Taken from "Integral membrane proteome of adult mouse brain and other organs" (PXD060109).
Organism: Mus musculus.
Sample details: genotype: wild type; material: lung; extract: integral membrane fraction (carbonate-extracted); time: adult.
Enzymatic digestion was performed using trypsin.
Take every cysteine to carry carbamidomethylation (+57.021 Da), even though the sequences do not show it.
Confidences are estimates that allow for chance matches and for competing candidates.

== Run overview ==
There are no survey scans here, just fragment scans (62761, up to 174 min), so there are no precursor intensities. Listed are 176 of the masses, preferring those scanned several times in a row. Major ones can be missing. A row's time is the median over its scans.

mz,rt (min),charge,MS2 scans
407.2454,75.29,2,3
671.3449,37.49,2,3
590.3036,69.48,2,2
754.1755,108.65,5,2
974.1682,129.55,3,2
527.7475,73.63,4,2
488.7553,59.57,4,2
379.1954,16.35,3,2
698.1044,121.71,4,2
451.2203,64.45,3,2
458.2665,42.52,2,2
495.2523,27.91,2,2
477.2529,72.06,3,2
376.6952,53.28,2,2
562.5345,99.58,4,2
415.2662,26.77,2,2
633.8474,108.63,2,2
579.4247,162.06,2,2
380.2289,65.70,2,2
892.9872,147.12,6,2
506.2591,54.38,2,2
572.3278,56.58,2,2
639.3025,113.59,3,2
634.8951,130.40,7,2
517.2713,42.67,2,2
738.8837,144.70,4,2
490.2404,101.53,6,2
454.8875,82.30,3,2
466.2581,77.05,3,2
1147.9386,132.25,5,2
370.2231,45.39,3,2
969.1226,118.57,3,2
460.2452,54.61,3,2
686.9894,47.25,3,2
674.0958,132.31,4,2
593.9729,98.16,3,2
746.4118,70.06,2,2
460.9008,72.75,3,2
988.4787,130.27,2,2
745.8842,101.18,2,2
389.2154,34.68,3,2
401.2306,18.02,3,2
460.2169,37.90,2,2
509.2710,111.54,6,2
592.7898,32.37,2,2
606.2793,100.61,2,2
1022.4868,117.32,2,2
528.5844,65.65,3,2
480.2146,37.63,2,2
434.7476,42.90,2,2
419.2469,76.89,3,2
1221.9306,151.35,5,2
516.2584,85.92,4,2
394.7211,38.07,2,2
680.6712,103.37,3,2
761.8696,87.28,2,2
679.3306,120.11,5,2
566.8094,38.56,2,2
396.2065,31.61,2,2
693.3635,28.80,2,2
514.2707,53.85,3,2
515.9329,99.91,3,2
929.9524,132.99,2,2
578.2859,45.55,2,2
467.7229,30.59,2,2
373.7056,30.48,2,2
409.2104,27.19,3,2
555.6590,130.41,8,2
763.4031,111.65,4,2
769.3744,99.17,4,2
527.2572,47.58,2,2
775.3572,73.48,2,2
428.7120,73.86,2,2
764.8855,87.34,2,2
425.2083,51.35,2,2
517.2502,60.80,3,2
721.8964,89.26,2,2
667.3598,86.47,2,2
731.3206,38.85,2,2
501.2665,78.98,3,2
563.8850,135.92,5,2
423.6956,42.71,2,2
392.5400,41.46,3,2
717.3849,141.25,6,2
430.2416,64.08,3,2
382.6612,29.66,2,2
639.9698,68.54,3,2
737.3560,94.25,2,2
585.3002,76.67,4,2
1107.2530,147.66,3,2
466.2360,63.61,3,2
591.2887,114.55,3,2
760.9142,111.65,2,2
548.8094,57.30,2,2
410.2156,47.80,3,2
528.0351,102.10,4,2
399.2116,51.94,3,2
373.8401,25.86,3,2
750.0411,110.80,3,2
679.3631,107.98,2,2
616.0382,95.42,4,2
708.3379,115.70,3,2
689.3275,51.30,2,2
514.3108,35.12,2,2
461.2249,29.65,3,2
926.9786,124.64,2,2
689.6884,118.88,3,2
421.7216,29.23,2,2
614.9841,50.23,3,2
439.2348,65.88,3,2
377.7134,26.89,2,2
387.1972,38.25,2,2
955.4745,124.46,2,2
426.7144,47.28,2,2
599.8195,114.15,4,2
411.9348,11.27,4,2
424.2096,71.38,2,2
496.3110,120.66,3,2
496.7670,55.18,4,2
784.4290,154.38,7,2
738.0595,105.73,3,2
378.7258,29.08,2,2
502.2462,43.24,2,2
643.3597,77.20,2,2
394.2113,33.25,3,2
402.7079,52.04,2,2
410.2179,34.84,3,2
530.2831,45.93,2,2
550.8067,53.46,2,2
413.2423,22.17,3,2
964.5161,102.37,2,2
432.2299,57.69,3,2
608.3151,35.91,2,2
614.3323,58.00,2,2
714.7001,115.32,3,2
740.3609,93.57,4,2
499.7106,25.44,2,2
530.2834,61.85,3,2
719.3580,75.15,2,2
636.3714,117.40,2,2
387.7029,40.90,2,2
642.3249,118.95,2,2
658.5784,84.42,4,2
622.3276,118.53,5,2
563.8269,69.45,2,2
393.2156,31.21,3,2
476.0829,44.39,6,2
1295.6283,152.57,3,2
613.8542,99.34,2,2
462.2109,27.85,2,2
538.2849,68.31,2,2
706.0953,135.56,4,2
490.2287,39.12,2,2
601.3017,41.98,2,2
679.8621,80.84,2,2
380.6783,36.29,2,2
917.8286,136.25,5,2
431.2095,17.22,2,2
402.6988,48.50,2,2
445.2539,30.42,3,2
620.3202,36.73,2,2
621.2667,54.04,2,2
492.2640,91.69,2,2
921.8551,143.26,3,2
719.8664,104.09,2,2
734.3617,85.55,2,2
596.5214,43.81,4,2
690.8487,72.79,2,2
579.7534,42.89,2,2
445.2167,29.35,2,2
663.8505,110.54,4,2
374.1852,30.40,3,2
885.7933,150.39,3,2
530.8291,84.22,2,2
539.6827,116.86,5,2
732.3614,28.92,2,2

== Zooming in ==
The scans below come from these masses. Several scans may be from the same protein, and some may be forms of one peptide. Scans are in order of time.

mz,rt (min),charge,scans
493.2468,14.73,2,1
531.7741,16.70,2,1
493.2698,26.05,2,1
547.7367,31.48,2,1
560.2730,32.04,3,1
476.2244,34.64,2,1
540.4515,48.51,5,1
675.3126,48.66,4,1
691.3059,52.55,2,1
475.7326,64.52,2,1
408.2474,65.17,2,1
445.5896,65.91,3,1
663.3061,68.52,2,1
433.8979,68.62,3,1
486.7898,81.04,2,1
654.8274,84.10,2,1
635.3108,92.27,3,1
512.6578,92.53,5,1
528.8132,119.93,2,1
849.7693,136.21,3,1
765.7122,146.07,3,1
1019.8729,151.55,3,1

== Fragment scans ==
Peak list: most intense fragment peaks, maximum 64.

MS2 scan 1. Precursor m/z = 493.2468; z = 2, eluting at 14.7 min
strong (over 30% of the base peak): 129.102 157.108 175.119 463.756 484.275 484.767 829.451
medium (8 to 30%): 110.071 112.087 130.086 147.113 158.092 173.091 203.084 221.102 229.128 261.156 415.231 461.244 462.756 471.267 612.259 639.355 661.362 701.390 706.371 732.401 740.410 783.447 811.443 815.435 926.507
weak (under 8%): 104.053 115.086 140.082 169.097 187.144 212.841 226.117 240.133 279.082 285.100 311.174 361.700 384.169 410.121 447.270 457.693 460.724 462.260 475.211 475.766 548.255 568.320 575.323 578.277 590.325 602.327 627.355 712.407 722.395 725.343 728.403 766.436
Fragment annotation:
- 147.113: y1
- 261.156: y2
- 602.327: y5
- 701.390: y6
- 285.100: b2
- 384.169: b3
- 612.259: b5
- 725.343: b6
- 129.102: y1-H2O
- 130.086: y1-NH3
- 221.102: b2-CH4SO
- 548.255: b5-CH4SO
- 104.053: imm(M)
- 110.071: imm(H)
Possible peptides:
1. M(ox)HVNNINK (probable)

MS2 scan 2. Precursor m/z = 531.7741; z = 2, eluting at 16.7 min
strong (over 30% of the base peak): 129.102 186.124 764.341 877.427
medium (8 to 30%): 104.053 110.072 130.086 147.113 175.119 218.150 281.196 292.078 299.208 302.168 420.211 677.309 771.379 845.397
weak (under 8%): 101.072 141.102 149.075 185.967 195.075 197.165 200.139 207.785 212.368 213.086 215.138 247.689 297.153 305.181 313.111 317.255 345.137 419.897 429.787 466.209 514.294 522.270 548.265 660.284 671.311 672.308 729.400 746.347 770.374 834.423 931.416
Fragment annotation: nothing assigned
Possible peptides: unidentified

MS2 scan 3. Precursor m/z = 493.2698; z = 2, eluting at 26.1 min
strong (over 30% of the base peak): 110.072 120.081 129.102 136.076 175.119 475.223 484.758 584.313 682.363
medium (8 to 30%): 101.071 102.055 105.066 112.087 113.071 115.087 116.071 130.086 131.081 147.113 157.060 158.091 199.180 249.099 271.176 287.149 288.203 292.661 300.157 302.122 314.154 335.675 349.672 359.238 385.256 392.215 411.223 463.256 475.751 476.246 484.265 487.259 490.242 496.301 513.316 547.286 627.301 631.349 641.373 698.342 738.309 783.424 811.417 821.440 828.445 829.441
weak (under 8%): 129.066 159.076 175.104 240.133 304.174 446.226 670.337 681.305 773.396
Fragment annotation:
- 175.119: y1
- 288.203: y2
- 359.238: y3
- 496.301: y4
- 682.363: y6
- 304.174: b2
- 490.242: b4
- 627.301: b5
- 314.154: b5++
- 698.342: b6
- 349.672: b6++
- 811.417: b7
- 158.091: y1-NH3
- 271.176: y2-NH3
- 821.440: y7-NH3
- 411.223: y7-NH3++
- 287.149: b2-NH3
- 681.305: b6-NH3
- 670.337: a6
- 783.424: a7
- 484.265: prec-H2O++
- 484.758: prec-NH3++
- 102.055: imm(E)
- 110.072: imm(H)
- 112.087: imm(R-NH3)
- 120.081: imm(F)
Possible peptides:
1. FRGEHALR (confident)

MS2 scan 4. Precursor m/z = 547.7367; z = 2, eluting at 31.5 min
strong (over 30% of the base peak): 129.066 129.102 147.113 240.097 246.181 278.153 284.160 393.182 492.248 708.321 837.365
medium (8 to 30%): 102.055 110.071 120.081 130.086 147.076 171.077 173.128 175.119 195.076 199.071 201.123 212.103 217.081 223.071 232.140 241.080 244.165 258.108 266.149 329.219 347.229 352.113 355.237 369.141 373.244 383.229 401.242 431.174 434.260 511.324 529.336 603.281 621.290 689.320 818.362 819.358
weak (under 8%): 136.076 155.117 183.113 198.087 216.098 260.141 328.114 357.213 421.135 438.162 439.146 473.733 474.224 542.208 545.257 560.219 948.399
Fragment annotation:
- 147.113: y1
- 278.153: y2
- 393.182: y3
- 492.248: y4
- 621.290: y5
- 708.321: y6
- 837.365: y7
- 258.108: b2
- 129.102: y1-H2O
- 130.086: y1-NH3
- 260.141: y2-H2O
- 603.281: y5-H2O
- 819.358: y7-H2O
- 948.399: y8-NH3
- 240.097: b2-H2O
- 241.080: b2-NH3
- 369.141: b3-H2O
- 102.055: a1
- 199.071: internal ES-H2O
- 217.081: internal ES
- 431.174: internal SEVD
Possible peptides:
1. EQESEVDMK (confident)

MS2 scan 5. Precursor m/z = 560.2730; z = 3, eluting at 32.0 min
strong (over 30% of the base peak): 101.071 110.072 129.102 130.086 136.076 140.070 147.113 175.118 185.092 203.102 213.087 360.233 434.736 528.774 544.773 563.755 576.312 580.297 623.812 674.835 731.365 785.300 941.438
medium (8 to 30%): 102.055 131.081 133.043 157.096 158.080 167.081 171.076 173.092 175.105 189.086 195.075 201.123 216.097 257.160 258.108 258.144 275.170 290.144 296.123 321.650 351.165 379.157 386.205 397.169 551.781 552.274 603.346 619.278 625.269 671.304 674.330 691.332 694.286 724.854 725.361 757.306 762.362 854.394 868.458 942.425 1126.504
Fragment annotation:
- 147.113: y1
- 275.170: y2
- 603.346: y5
- 868.458: y7
- 434.736: y7++
- 544.773: y9++
- 580.297: y10++
- 623.812: y11++
- 674.330: y12++
- 724.854: y13++
- 129.102: y1-H2O
- 130.086: y1-NH3
- 257.160: y2-H2O
- 258.144: y2-NH3
- 386.205: y3-NH3
- 213.087: b2-H2O
- 102.055: a1
- 203.102: a2
- 216.097: internal SAG
- 379.157: internal SAGY
- 101.071: imm(Q)
- 110.072: imm(H)
- 136.076: imm(Y)
- 725.361: y13++ 13C
Possible peptides:
1. ETTTSAGYHQSIQQK (confident)
Looks chimeric with: ATGHSGGGCISQGQSYDTDKGR, charge 4, m/z 560.50; its peaks: b2 173.092, y1 175.118, y3 360.233, y5 576.312, b8 625.269, y6 691.332, b9 785.300, y7 854.394, y10 1126.504

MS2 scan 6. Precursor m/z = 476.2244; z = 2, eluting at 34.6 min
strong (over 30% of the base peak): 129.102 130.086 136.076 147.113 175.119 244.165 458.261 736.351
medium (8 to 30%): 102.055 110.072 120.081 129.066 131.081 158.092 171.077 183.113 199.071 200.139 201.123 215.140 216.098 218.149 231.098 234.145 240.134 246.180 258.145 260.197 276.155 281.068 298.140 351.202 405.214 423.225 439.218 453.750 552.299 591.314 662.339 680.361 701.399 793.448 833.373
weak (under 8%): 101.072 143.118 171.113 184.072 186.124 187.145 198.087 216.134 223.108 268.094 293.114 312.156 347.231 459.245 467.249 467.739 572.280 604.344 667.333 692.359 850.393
Fragment annotation: nothing assigned
Possible peptides: not identified

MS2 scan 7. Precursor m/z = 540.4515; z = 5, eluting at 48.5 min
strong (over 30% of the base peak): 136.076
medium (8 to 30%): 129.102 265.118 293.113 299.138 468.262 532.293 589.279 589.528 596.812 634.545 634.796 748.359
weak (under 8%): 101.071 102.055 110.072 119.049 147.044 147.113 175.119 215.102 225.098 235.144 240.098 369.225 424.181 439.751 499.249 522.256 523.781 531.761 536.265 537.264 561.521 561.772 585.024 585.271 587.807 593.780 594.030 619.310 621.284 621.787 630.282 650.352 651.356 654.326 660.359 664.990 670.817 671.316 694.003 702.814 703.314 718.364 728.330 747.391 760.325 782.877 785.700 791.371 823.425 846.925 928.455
Fragment annotation:
- 175.119: y1
- 369.225: y3
- 439.751: y7++
- 468.262: y8++
- 532.293: y9++
- 596.812: y10++
- 654.326: y11++
- 782.877: y13++
- 522.256: y13+++
- 846.925: y14++
- 928.455: y15++
- 619.310: y15+++
- 664.990: y16+++
- 694.003: y17+++
- 748.359: y18+++
- 791.371: y19+++
- 523.781: y9-NH3++
- 587.807: y10-H2O++
- 299.138: a2
- 225.098: internal SH
- 265.118: internal YE-CO
- 293.113: internal YE
- 101.071: imm(Q)
- 102.055: imm(E)
- 110.072: imm(H)
- 136.076: imm(Y)
Possible peptides:
1. YYEYSHYKEQDEQGPQQRPPR (confident)

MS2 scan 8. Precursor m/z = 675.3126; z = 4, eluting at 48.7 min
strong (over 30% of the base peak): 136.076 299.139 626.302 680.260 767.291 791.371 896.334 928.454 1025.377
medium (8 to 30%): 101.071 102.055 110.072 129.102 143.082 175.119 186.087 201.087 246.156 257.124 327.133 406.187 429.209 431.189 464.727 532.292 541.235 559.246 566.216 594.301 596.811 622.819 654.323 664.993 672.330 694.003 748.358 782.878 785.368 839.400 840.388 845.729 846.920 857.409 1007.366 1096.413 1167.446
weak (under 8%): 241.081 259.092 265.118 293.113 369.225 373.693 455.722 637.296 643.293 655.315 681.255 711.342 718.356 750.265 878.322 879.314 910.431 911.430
Same neutral mass as scan 7, at another charge and at about the same time. The peaks in common include scan 7's y11++, y13++, y14++, y15++, y16+++, y17+++, y18+++ and y19+++.
Fragment annotation:
- 175.119: y1
- 369.225: y3
- 532.292: y9++
- 596.811: y10++
- 654.323: y11++
- 718.356: y12++
- 782.878: y13++
- 846.920: y14++
- 928.454: y15++
- 664.993: y16+++
- 694.003: y17+++
- 748.358: y18+++
- 791.371: y19+++
- 845.729: y20+++
- 327.133: b2
- 299.139: a2
- 101.071: imm(Q)
- 102.055: imm(E)
- 110.072: imm(H)
- 136.076: imm(Y)
Possible peptides:
1. YYEYSHYKEQDEQGPQQRPPR (confident)
Looks chimeric with: SGTGQQLGQAAEESNCCAR, charge 3, m/z 675.29; its peaks: y2 246.156, y3 406.187, b5 431.189, b6 559.246, y4 566.216, b7 672.330, y5 680.260, y6 767.291, b9 857.409, y7 896.334, y8 1025.377, y9 1096.413, y10 1167.446

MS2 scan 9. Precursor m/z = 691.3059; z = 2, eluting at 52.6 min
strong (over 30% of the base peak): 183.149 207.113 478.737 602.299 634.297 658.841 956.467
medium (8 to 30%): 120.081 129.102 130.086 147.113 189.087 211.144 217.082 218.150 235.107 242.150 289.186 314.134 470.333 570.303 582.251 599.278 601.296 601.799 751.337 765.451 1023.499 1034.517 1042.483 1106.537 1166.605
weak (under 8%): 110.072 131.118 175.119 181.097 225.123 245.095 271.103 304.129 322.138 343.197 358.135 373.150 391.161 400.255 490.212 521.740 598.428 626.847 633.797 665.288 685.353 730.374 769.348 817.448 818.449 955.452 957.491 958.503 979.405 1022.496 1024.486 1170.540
Fragment annotation: nothing assigned
Possible peptides: none found

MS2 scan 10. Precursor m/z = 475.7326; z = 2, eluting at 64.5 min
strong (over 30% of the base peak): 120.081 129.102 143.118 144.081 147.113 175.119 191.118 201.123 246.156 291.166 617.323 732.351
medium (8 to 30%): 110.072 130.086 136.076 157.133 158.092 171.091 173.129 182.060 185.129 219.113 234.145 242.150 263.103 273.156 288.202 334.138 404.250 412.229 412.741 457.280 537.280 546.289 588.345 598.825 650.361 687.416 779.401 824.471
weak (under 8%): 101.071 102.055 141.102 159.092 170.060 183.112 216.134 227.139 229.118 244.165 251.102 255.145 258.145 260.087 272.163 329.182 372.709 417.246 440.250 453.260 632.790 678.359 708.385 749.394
Fragment annotation:
- 175.119: y1
- 288.202: y2
- 417.246: y3
- 546.289: y4
- 617.323: y5
- 732.351: y6
- 219.113: b2
- 334.138: b3
- 158.092: y1-NH3
- 191.118: a2
- 102.055: imm(E)
- 120.081: imm(F)
Possible peptides:
1. AFDAEELR (confident)

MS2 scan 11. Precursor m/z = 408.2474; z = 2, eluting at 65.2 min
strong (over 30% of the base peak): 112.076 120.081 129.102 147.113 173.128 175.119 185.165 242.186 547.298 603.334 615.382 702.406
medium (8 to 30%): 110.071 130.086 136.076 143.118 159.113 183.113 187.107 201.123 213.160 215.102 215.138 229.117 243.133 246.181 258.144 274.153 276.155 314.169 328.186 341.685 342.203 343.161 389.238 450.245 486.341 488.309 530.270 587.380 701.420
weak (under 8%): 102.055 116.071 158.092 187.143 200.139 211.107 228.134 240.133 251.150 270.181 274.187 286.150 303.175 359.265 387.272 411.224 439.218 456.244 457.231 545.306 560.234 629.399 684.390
Fragment annotation:
- 147.113: y1
- 276.155: y2
- 389.238: y3
- 488.309: y4
- 603.334: y5
- 702.406: y6
- 213.160: b2
- 328.186: b3
- 129.102: y1-H2O
- 130.086: y1-NH3
- 258.144: y2-H2O
- 684.390: y6-H2O
- 185.165: a2
- 314.169: internal VDV
- 342.203: internal VLE
- 457.231: internal DVLE
- 102.055: imm(E)
Possible peptides:
1. LVDVLEK (confident)

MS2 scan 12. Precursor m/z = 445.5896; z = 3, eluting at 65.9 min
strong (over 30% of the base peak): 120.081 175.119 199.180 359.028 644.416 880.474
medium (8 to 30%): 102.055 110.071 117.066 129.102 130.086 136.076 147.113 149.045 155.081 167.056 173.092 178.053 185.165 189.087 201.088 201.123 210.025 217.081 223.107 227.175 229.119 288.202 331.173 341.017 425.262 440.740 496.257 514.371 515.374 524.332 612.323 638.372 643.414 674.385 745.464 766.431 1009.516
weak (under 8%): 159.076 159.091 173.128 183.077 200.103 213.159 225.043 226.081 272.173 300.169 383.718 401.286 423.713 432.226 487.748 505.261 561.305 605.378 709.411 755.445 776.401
Fragment annotation:
- 175.119: y1
- 288.202: y2
- 425.262: y3
- 524.332: y4
- 638.372: y5
- 709.411: y6
- 766.431: y7
- 383.718: y7++
- 880.474: y8
- 440.740: y8++
- 1009.516: y9
- 505.261: y9++
- 227.175: b2
- 432.226: y8-NH3++
- 496.257: y9-H2O++
- 199.180: a2
- 102.055: imm(E)
- 110.071: imm(H)
Possible peptides:
1. LLVENGANVHIR (confident)

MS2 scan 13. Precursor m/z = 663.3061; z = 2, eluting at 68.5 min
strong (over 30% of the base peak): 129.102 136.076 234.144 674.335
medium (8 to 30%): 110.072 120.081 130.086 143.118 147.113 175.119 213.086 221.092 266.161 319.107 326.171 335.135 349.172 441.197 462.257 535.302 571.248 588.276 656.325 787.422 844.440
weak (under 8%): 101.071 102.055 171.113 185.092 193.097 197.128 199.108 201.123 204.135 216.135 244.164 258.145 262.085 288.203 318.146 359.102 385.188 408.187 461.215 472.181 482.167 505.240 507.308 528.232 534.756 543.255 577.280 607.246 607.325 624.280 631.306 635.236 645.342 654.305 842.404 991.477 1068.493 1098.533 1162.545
Fragment annotation:
- 147.113: y1
- 234.144: y2
- 349.172: y3
- 462.257: y4
- 577.280: y5
- 674.335: y6
- 787.422: y7
- 844.440: y8
- 991.477: y9
- 1162.545: y11
- 221.092: b2
- 335.135: b3
- 482.167: b4
- 129.102: y1-H2O
- 130.086: y1-NH3
- 216.135: y2-H2O
- 656.325: y6-H2O
- 588.276: b6-CH4SO
- 193.097: a2
- 631.306: prec-CH4SO++
- 654.305: prec-H2O++
- 143.118: internal GL-CO
- 171.113: internal GL
- 185.092: internal PD-CO
- 213.086: internal PD
- 262.085: internal NM(ox)
- 318.146: internal M(ox)GL
- 319.107: internal GNM(ox)
- 326.171: internal LPD
- 441.197: internal PDID
- 528.232: internal PDIDS
- 136.076: imm(Y)
Possible peptides:
1. YGNM(ox)GLPDIDSK (confident)

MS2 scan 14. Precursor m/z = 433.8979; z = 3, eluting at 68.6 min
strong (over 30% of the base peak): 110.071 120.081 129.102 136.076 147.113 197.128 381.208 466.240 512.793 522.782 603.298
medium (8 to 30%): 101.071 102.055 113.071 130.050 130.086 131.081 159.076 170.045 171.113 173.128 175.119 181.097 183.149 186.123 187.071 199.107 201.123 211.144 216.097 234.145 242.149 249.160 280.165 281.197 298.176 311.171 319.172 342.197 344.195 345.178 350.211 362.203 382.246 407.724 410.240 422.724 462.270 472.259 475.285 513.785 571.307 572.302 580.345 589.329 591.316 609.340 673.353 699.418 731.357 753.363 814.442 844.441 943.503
Fragment annotation:
- 175.119: y1
- 319.172: y3
- 466.240: y4
- 603.298: y5
- 731.357: y6
- 844.441: y7
- 422.724: y7++
- 943.503: y8
- 472.259: y8++
- 522.782: y9++
- 571.307: y10++
- 381.208: y10+++
- 159.076: b2
- 131.081: a2
- 280.165: internal PTV-H2O
- 298.176: internal PTV
- 101.071: imm(Q)
- 110.071: imm(H)
- 120.081: imm(F)
Possible peptides:
1. GTPTVLQHFSGR (confident)

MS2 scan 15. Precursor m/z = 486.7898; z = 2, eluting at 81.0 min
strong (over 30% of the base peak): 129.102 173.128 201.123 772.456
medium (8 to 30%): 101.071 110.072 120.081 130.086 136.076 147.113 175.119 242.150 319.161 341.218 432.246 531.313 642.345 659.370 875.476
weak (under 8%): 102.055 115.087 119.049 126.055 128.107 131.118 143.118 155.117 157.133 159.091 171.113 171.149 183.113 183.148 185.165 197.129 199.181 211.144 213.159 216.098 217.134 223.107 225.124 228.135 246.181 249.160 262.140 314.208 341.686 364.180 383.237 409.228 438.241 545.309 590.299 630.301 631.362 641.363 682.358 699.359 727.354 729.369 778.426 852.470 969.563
Fragment annotation:
- 147.113: y1
- 262.140: y2
- 319.161: y3
- 432.246: y4
- 531.313: y5
- 659.370: y6
- 772.456: y7
- 201.123: b2
- 314.208: b3
- 129.102: y1-H2O
- 130.086: y1-NH3
- 641.363: y6-H2O
- 642.345: y6-NH3
- 183.113: b2-H2O
- 173.128: a2
- 143.118: internal LG-CO
- 171.113: internal LG
- 185.165: internal VL-CO
- 213.159: internal VL
- 228.135: internal QV
- 242.150: internal LQ
- 341.218: internal VLQ
- 101.071: imm(Q)
Possible peptides:
1. TVLQVLGDK (confident)

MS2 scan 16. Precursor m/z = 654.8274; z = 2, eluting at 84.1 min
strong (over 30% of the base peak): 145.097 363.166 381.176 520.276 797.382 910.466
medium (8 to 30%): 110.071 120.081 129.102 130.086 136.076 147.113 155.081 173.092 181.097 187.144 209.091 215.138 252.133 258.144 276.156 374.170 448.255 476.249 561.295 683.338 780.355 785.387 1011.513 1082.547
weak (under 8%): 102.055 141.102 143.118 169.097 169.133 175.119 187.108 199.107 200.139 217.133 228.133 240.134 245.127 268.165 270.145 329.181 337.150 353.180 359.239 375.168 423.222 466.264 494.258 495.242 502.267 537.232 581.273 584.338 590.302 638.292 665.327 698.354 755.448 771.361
Fragment annotation:
- 147.113: y1
- 276.156: y2
- 423.222: y3
- 520.276: y4
- 683.338: y5
- 797.382: y6
- 910.466: y7
- 1011.513: y8
- 1082.547: y9
- 590.302: y10++
- 129.102: y1-H2O
- 130.086: y1-NH3
- 258.144: y2-H2O
- 502.267: y4-H2O
- 665.327: y5-H2O
- 780.355: y6-NH3
- 209.091: b2-H2O
- 381.176: b4-H2O
- 494.258: b5-H2O
- 771.361: b7-H2O
- 102.055: a1
- 199.107: a2
- 270.145: a3
- 141.102: internal PA-CO
- 145.097: internal AT-CO
- 155.081: internal AT-H2O
- 169.097: internal PA
- 173.092: internal AT
- 187.144: internal TI-CO
- 200.139: internal IN-CO
- 215.138: internal TI
- 217.133: internal PF-CO
- 228.133: internal IN
- 245.127: internal PF
- 329.181: internal TIN
- 374.170: internal PFE
- 375.168: internal NYP
- 537.232: internal YPFE
- 120.081: imm(F)
- 136.076: imm(Y)
Possible peptides:
1. EPATINYPFEK (confident)

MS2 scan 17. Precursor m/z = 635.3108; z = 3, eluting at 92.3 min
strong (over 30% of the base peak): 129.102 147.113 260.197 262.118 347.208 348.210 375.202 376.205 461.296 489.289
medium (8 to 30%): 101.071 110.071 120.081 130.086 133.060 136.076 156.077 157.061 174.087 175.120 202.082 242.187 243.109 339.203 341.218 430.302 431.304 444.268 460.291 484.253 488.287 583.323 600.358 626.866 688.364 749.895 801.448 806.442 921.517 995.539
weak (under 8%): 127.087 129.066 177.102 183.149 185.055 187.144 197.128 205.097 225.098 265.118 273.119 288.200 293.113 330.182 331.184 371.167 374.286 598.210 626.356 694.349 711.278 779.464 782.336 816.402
Fragment annotation:
- 156.077: y1
- 243.109: y2
- 371.167: y3
- 484.253: y4
- 583.323: y5
- 921.517: y8
- 816.402: y14++
- 202.082: b2
- 273.119: b3
- 225.098: y2-H2O
- 694.349: y6-NH3
- 185.055: b2-NH3
- 174.087: a2
- 101.071: imm(Q)
- 110.071: imm(H)
Possible peptides:
1. NSASEEDHLPLQVLQSH (confident)

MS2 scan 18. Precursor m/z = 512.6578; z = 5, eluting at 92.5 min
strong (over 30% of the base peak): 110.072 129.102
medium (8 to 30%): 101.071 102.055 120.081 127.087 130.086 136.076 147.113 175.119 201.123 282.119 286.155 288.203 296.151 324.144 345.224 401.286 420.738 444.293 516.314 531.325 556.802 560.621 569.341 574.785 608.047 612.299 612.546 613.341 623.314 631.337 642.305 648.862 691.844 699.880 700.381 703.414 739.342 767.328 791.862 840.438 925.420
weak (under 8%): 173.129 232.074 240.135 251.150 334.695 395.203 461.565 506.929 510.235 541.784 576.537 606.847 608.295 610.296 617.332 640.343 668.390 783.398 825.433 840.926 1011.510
Fragment annotation:
- 175.119: y1
- 345.224: y3
- 444.293: y4
- 531.325: y5
- 334.695: y6++
- 541.784: y10++
- 691.844: y12++
- 461.565: y12+++
- 560.621: y15+++
- 201.123: b2
- 395.203: b4
- 623.314: b6
- 240.135: b3-H2O
- 173.129: a2
- 282.119: internal SGH
- 101.071: imm(Q)
- 102.055: imm(E)
- 110.072: imm(H)
- 136.076: imm(Y)
Possible peptides:
1. ISGHLDQEPSLHYADLDHSVLGR (confident)

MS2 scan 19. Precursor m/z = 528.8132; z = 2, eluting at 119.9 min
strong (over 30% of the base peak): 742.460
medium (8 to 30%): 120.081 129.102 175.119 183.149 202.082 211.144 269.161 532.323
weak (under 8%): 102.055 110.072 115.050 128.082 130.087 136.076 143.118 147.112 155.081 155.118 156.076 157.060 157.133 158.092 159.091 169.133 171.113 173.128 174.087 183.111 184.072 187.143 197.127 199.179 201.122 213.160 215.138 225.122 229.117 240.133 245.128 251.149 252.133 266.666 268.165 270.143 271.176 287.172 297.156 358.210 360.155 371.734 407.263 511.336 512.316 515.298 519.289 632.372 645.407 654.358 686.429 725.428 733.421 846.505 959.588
Fragment annotation:
- 175.119: y1
- 532.323: y4
- 645.407: y5
- 742.460: y6
- 371.734: y6++
- 115.050: b2
- 202.082: b3
- 158.092: y1-NH3
- 271.176: y2-NH3
- 515.298: y4-NH3
- 725.428: y6-NH3
- 184.072: b3-H2O
- 297.156: b4-H2O
- 174.087: a3
- 173.128: internal SL-CO
- 183.111: internal SL-H2O
- 183.149: internal LP-CO
- 201.122: internal SL
- 211.144: internal LP
- 245.128: internal PF
- 358.210: internal LPF
- 120.081: imm(F)
Possible peptides:
1. GGSLPLPFLR (confident)

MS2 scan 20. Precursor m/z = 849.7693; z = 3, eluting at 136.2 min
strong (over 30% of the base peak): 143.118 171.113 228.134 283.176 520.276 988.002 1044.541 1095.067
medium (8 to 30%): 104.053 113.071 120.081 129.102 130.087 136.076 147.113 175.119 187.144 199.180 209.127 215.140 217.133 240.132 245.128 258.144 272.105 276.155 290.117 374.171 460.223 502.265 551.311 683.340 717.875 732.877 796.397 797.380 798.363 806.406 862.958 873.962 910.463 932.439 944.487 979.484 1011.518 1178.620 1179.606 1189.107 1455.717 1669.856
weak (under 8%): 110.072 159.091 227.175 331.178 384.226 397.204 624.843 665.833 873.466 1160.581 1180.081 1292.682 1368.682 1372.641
Against scan 16, this peptide measures about 1238.65 Da heavier. Shared peaks include that scan's y1, y2, y4, y5, y6, y7 and y8.
Fragment annotation:
- 147.113: y1
- 276.155: y2
- 520.276: y4
- 683.340: y5
- 797.380: y6
- 910.463: y7
- 1011.518: y8
- 1179.606: y10
- 732.877: y12++
- 806.406: y13++
- 862.958: y14++
- 944.487: y15++
- 988.002: y16++
- 1044.541: y17++
- 1095.067: y18++
- 1160.581: y19++
- 1189.107: y20++
- 171.113: b2
- 228.134: b3
- 460.223: b5
- 1368.682: b12
- 129.102: y1-H2O
- 130.087: y1-NH3
- 258.144: y2-H2O
- 502.265: y4-H2O
- 979.484: y16-NH3++
- 1180.081: y20-H2O++
- 143.118: a2
- 187.144: internal TL-CO
- 215.140: internal TL
- 217.133: internal PF-CO
- 245.128: internal PF
- 272.105: internal GMT-H2O
- 290.117: internal GMT
- 374.171: internal PFE
- 104.053: imm(M)
- 120.081: imm(F)
- 136.076: imm(Y)
Possible peptides:
1. GLGMTLSYLFREPATINYPFEK (confident)

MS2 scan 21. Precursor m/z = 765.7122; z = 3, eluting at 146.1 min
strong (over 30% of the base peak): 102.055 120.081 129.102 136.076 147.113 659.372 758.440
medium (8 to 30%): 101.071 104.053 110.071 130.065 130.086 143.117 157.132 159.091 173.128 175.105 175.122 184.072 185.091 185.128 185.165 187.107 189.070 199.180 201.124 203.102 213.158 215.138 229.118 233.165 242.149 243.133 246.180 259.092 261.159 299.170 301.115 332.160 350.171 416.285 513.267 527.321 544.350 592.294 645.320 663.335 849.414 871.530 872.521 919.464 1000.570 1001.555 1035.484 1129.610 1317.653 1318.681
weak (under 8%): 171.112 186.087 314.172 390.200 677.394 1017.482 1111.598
Fragment annotation:
- 147.113: y1
- 246.180: y2
- 416.285: y4
- 544.350: y5
- 659.372: y6
- 758.440: y7
- 871.530: y8
- 1000.570: y9
- 1129.610: y10
- 1317.653: y12
- 203.102: b2
- 350.171: b3
- 592.294: b5
- 663.335: b6
- 849.414: b7
- 1035.484: b9
- 129.102: y1-H2O
- 130.086: y1-NH3
- 527.321: y5-NH3
- 1111.598: y10-H2O
- 185.091: b2-H2O
- 332.160: b3-H2O
- 645.320: b6-H2O
- 1017.482: b9-H2O
- 175.105: a2
- 143.117: internal GL-CO
- 171.112: internal GL
- 185.165: internal LV-CO
- 186.087: internal QG
- 189.070: internal GM
- 213.158: internal LV
- 215.138: internal LE-CO
- 233.165: internal FL-CO
- 243.133: internal LE
- 259.092: internal EE
- 261.159: internal FL
- 299.170: internal QGL
- 301.115: internal DQG
- 314.172: internal LEA
- 390.200: internal FLE
- 101.071: imm(Q)
- 102.055: imm(E)
- 104.053: imm(M)
- 120.081: imm(F)
- 159.091: imm(W)
Possible peptides:
1. TTFLEAWEGMEELVDQGLVK (confident)

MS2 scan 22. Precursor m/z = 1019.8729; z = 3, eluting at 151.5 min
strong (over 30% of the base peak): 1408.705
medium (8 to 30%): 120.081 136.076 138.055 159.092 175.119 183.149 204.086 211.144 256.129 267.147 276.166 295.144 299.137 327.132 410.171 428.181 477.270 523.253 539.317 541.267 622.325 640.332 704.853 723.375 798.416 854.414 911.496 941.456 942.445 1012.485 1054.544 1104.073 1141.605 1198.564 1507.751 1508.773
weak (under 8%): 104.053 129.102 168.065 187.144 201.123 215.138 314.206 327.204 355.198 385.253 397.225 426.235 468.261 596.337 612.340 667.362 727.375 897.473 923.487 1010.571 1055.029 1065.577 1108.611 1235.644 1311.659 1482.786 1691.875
Fragment annotation:
- 175.119: y1
- 276.166: y2
- 723.375: y6
- 854.414: y7
- 941.456: y8
- 1012.485: y9
- 1198.564: y10
- 1311.659: y11
- 1408.705: y12
- 704.853: y12++
- 1507.751: y13
- 1691.875: y15
- 327.132: b2
- 428.181: b3
- 541.267: b4
- 640.332: b5
- 1065.577: b10
- 1235.644: b12
- 410.171: b3-H2O
- 523.253: b4-H2O
- 622.325: b5-H2O
- 299.137: a2
- 612.340: a5
- 183.149: internal PL-CO
- 187.144: internal TL-CO
- 211.144: internal PL
- 215.138: internal TL
- 256.129: internal PSA
- 314.206: internal TLV
- 355.198: internal VPSA
- 397.225: internal PLW
- 426.235: internal PSAVA
- 468.261: internal PLWA
- 477.270: internal YTLV
- 539.317: internal PSAVAL
- 104.053: imm(M)
- 136.076: imm(Y)
- 159.092: imm(W)
Possible peptides:
1. YYTLVPSAVALGMAIVPLWASMGNYITR (confident)

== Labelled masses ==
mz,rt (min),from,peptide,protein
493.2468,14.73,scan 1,M(ox)HVNNINK,Naalad2
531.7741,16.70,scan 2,no label,-
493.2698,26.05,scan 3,FRGEHALR,Ndufs8
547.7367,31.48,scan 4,EQESEVDMK,Ndufs8
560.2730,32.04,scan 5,ETTTSAGYHQSIQQK,Naalad2
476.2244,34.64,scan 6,no label,-
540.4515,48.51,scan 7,YYEYSHYKEQDEQGPQQRPPR,Unc93b1
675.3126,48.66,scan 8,YYEYSHYKEQDEQGPQQRPPR,Unc93b1
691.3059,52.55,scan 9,no label,-
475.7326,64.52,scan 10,AFDAEELR,B4galnt1
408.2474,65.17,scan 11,LVDVLEK,B4galnt1 (or a close relative)
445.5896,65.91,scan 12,LLVENGANVHIR,Trpv2
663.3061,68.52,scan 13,YGNM(ox)GLPDIDSK,Unc93b1
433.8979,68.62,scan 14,GTPTVLQHFSGR,Mpig6b
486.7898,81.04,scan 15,TVLQVLGDK,Mpig6b
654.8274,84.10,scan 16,EPATINYPFEK,Ndufs8
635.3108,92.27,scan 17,NSASEEDHLPLQVLQSH,Trpv2
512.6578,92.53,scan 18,ISGHLDQEPSLHYADLDHSVLGR,Mpig6b
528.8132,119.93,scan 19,GGSLPLPFLR,B4galnt1
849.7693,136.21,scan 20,GLGMTLSYLFREPATINYPFEK,Ndufs8
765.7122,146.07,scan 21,TTFLEAWEGMEELVDQGLVK,Akr1b8
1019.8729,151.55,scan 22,YYTLVPSAVALGMAIVPLWASMGNYITR,Unc93b1

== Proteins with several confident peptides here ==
- Scans 1 and 5: 2 peptides of N-acetylated-alpha-linked acidic dipeptidase 2 (Naalad2, Q9CZR2). These scans cover residues 36-50 and 334-341 of its 740 residues.
- Scans 3, 4, 16 and 20: 4 peptides of NADH dehydrogenase [ubiquinone] iron-sulfur protein 8, mitochondrial (Ndufs8, Q8K3J1). These scans cover residues 43-51, 69-90 and 97-104 of its 212 residues.
- Scans 7, 8, 13 and 22: 3 peptides of Protein unc-93 homolog B1 (Unc93b1, Q8VCW4). These scans cover residues 99-110, 158-185 and 190-210 of its 598 residues.
- Scans 10, 11 and 19: 3 peptides of Beta-1,4 N-acetylgalactosaminyltransferase 1 (B4galnt1, Q09200). These scans cover residues 86-95, 105-112 and 370-376 of its 533 residues. 1 of the peptides could also come from a close relative.
- Scans 12 and 17: 2 peptides of Transient receptor potential cation channel subfamily V member 2 (Trpv2, Q9WTR1). These scans cover residues 177-188 and 740-756 of its 756 residues.
- Scans 14, 15 and 18: 3 peptides of Megakaryocyte and platelet inhibitory receptor G6b (Mpig6b, D7PDD4). These scans cover residues 70-81, 116-124 and 200-222 of its 242 residues.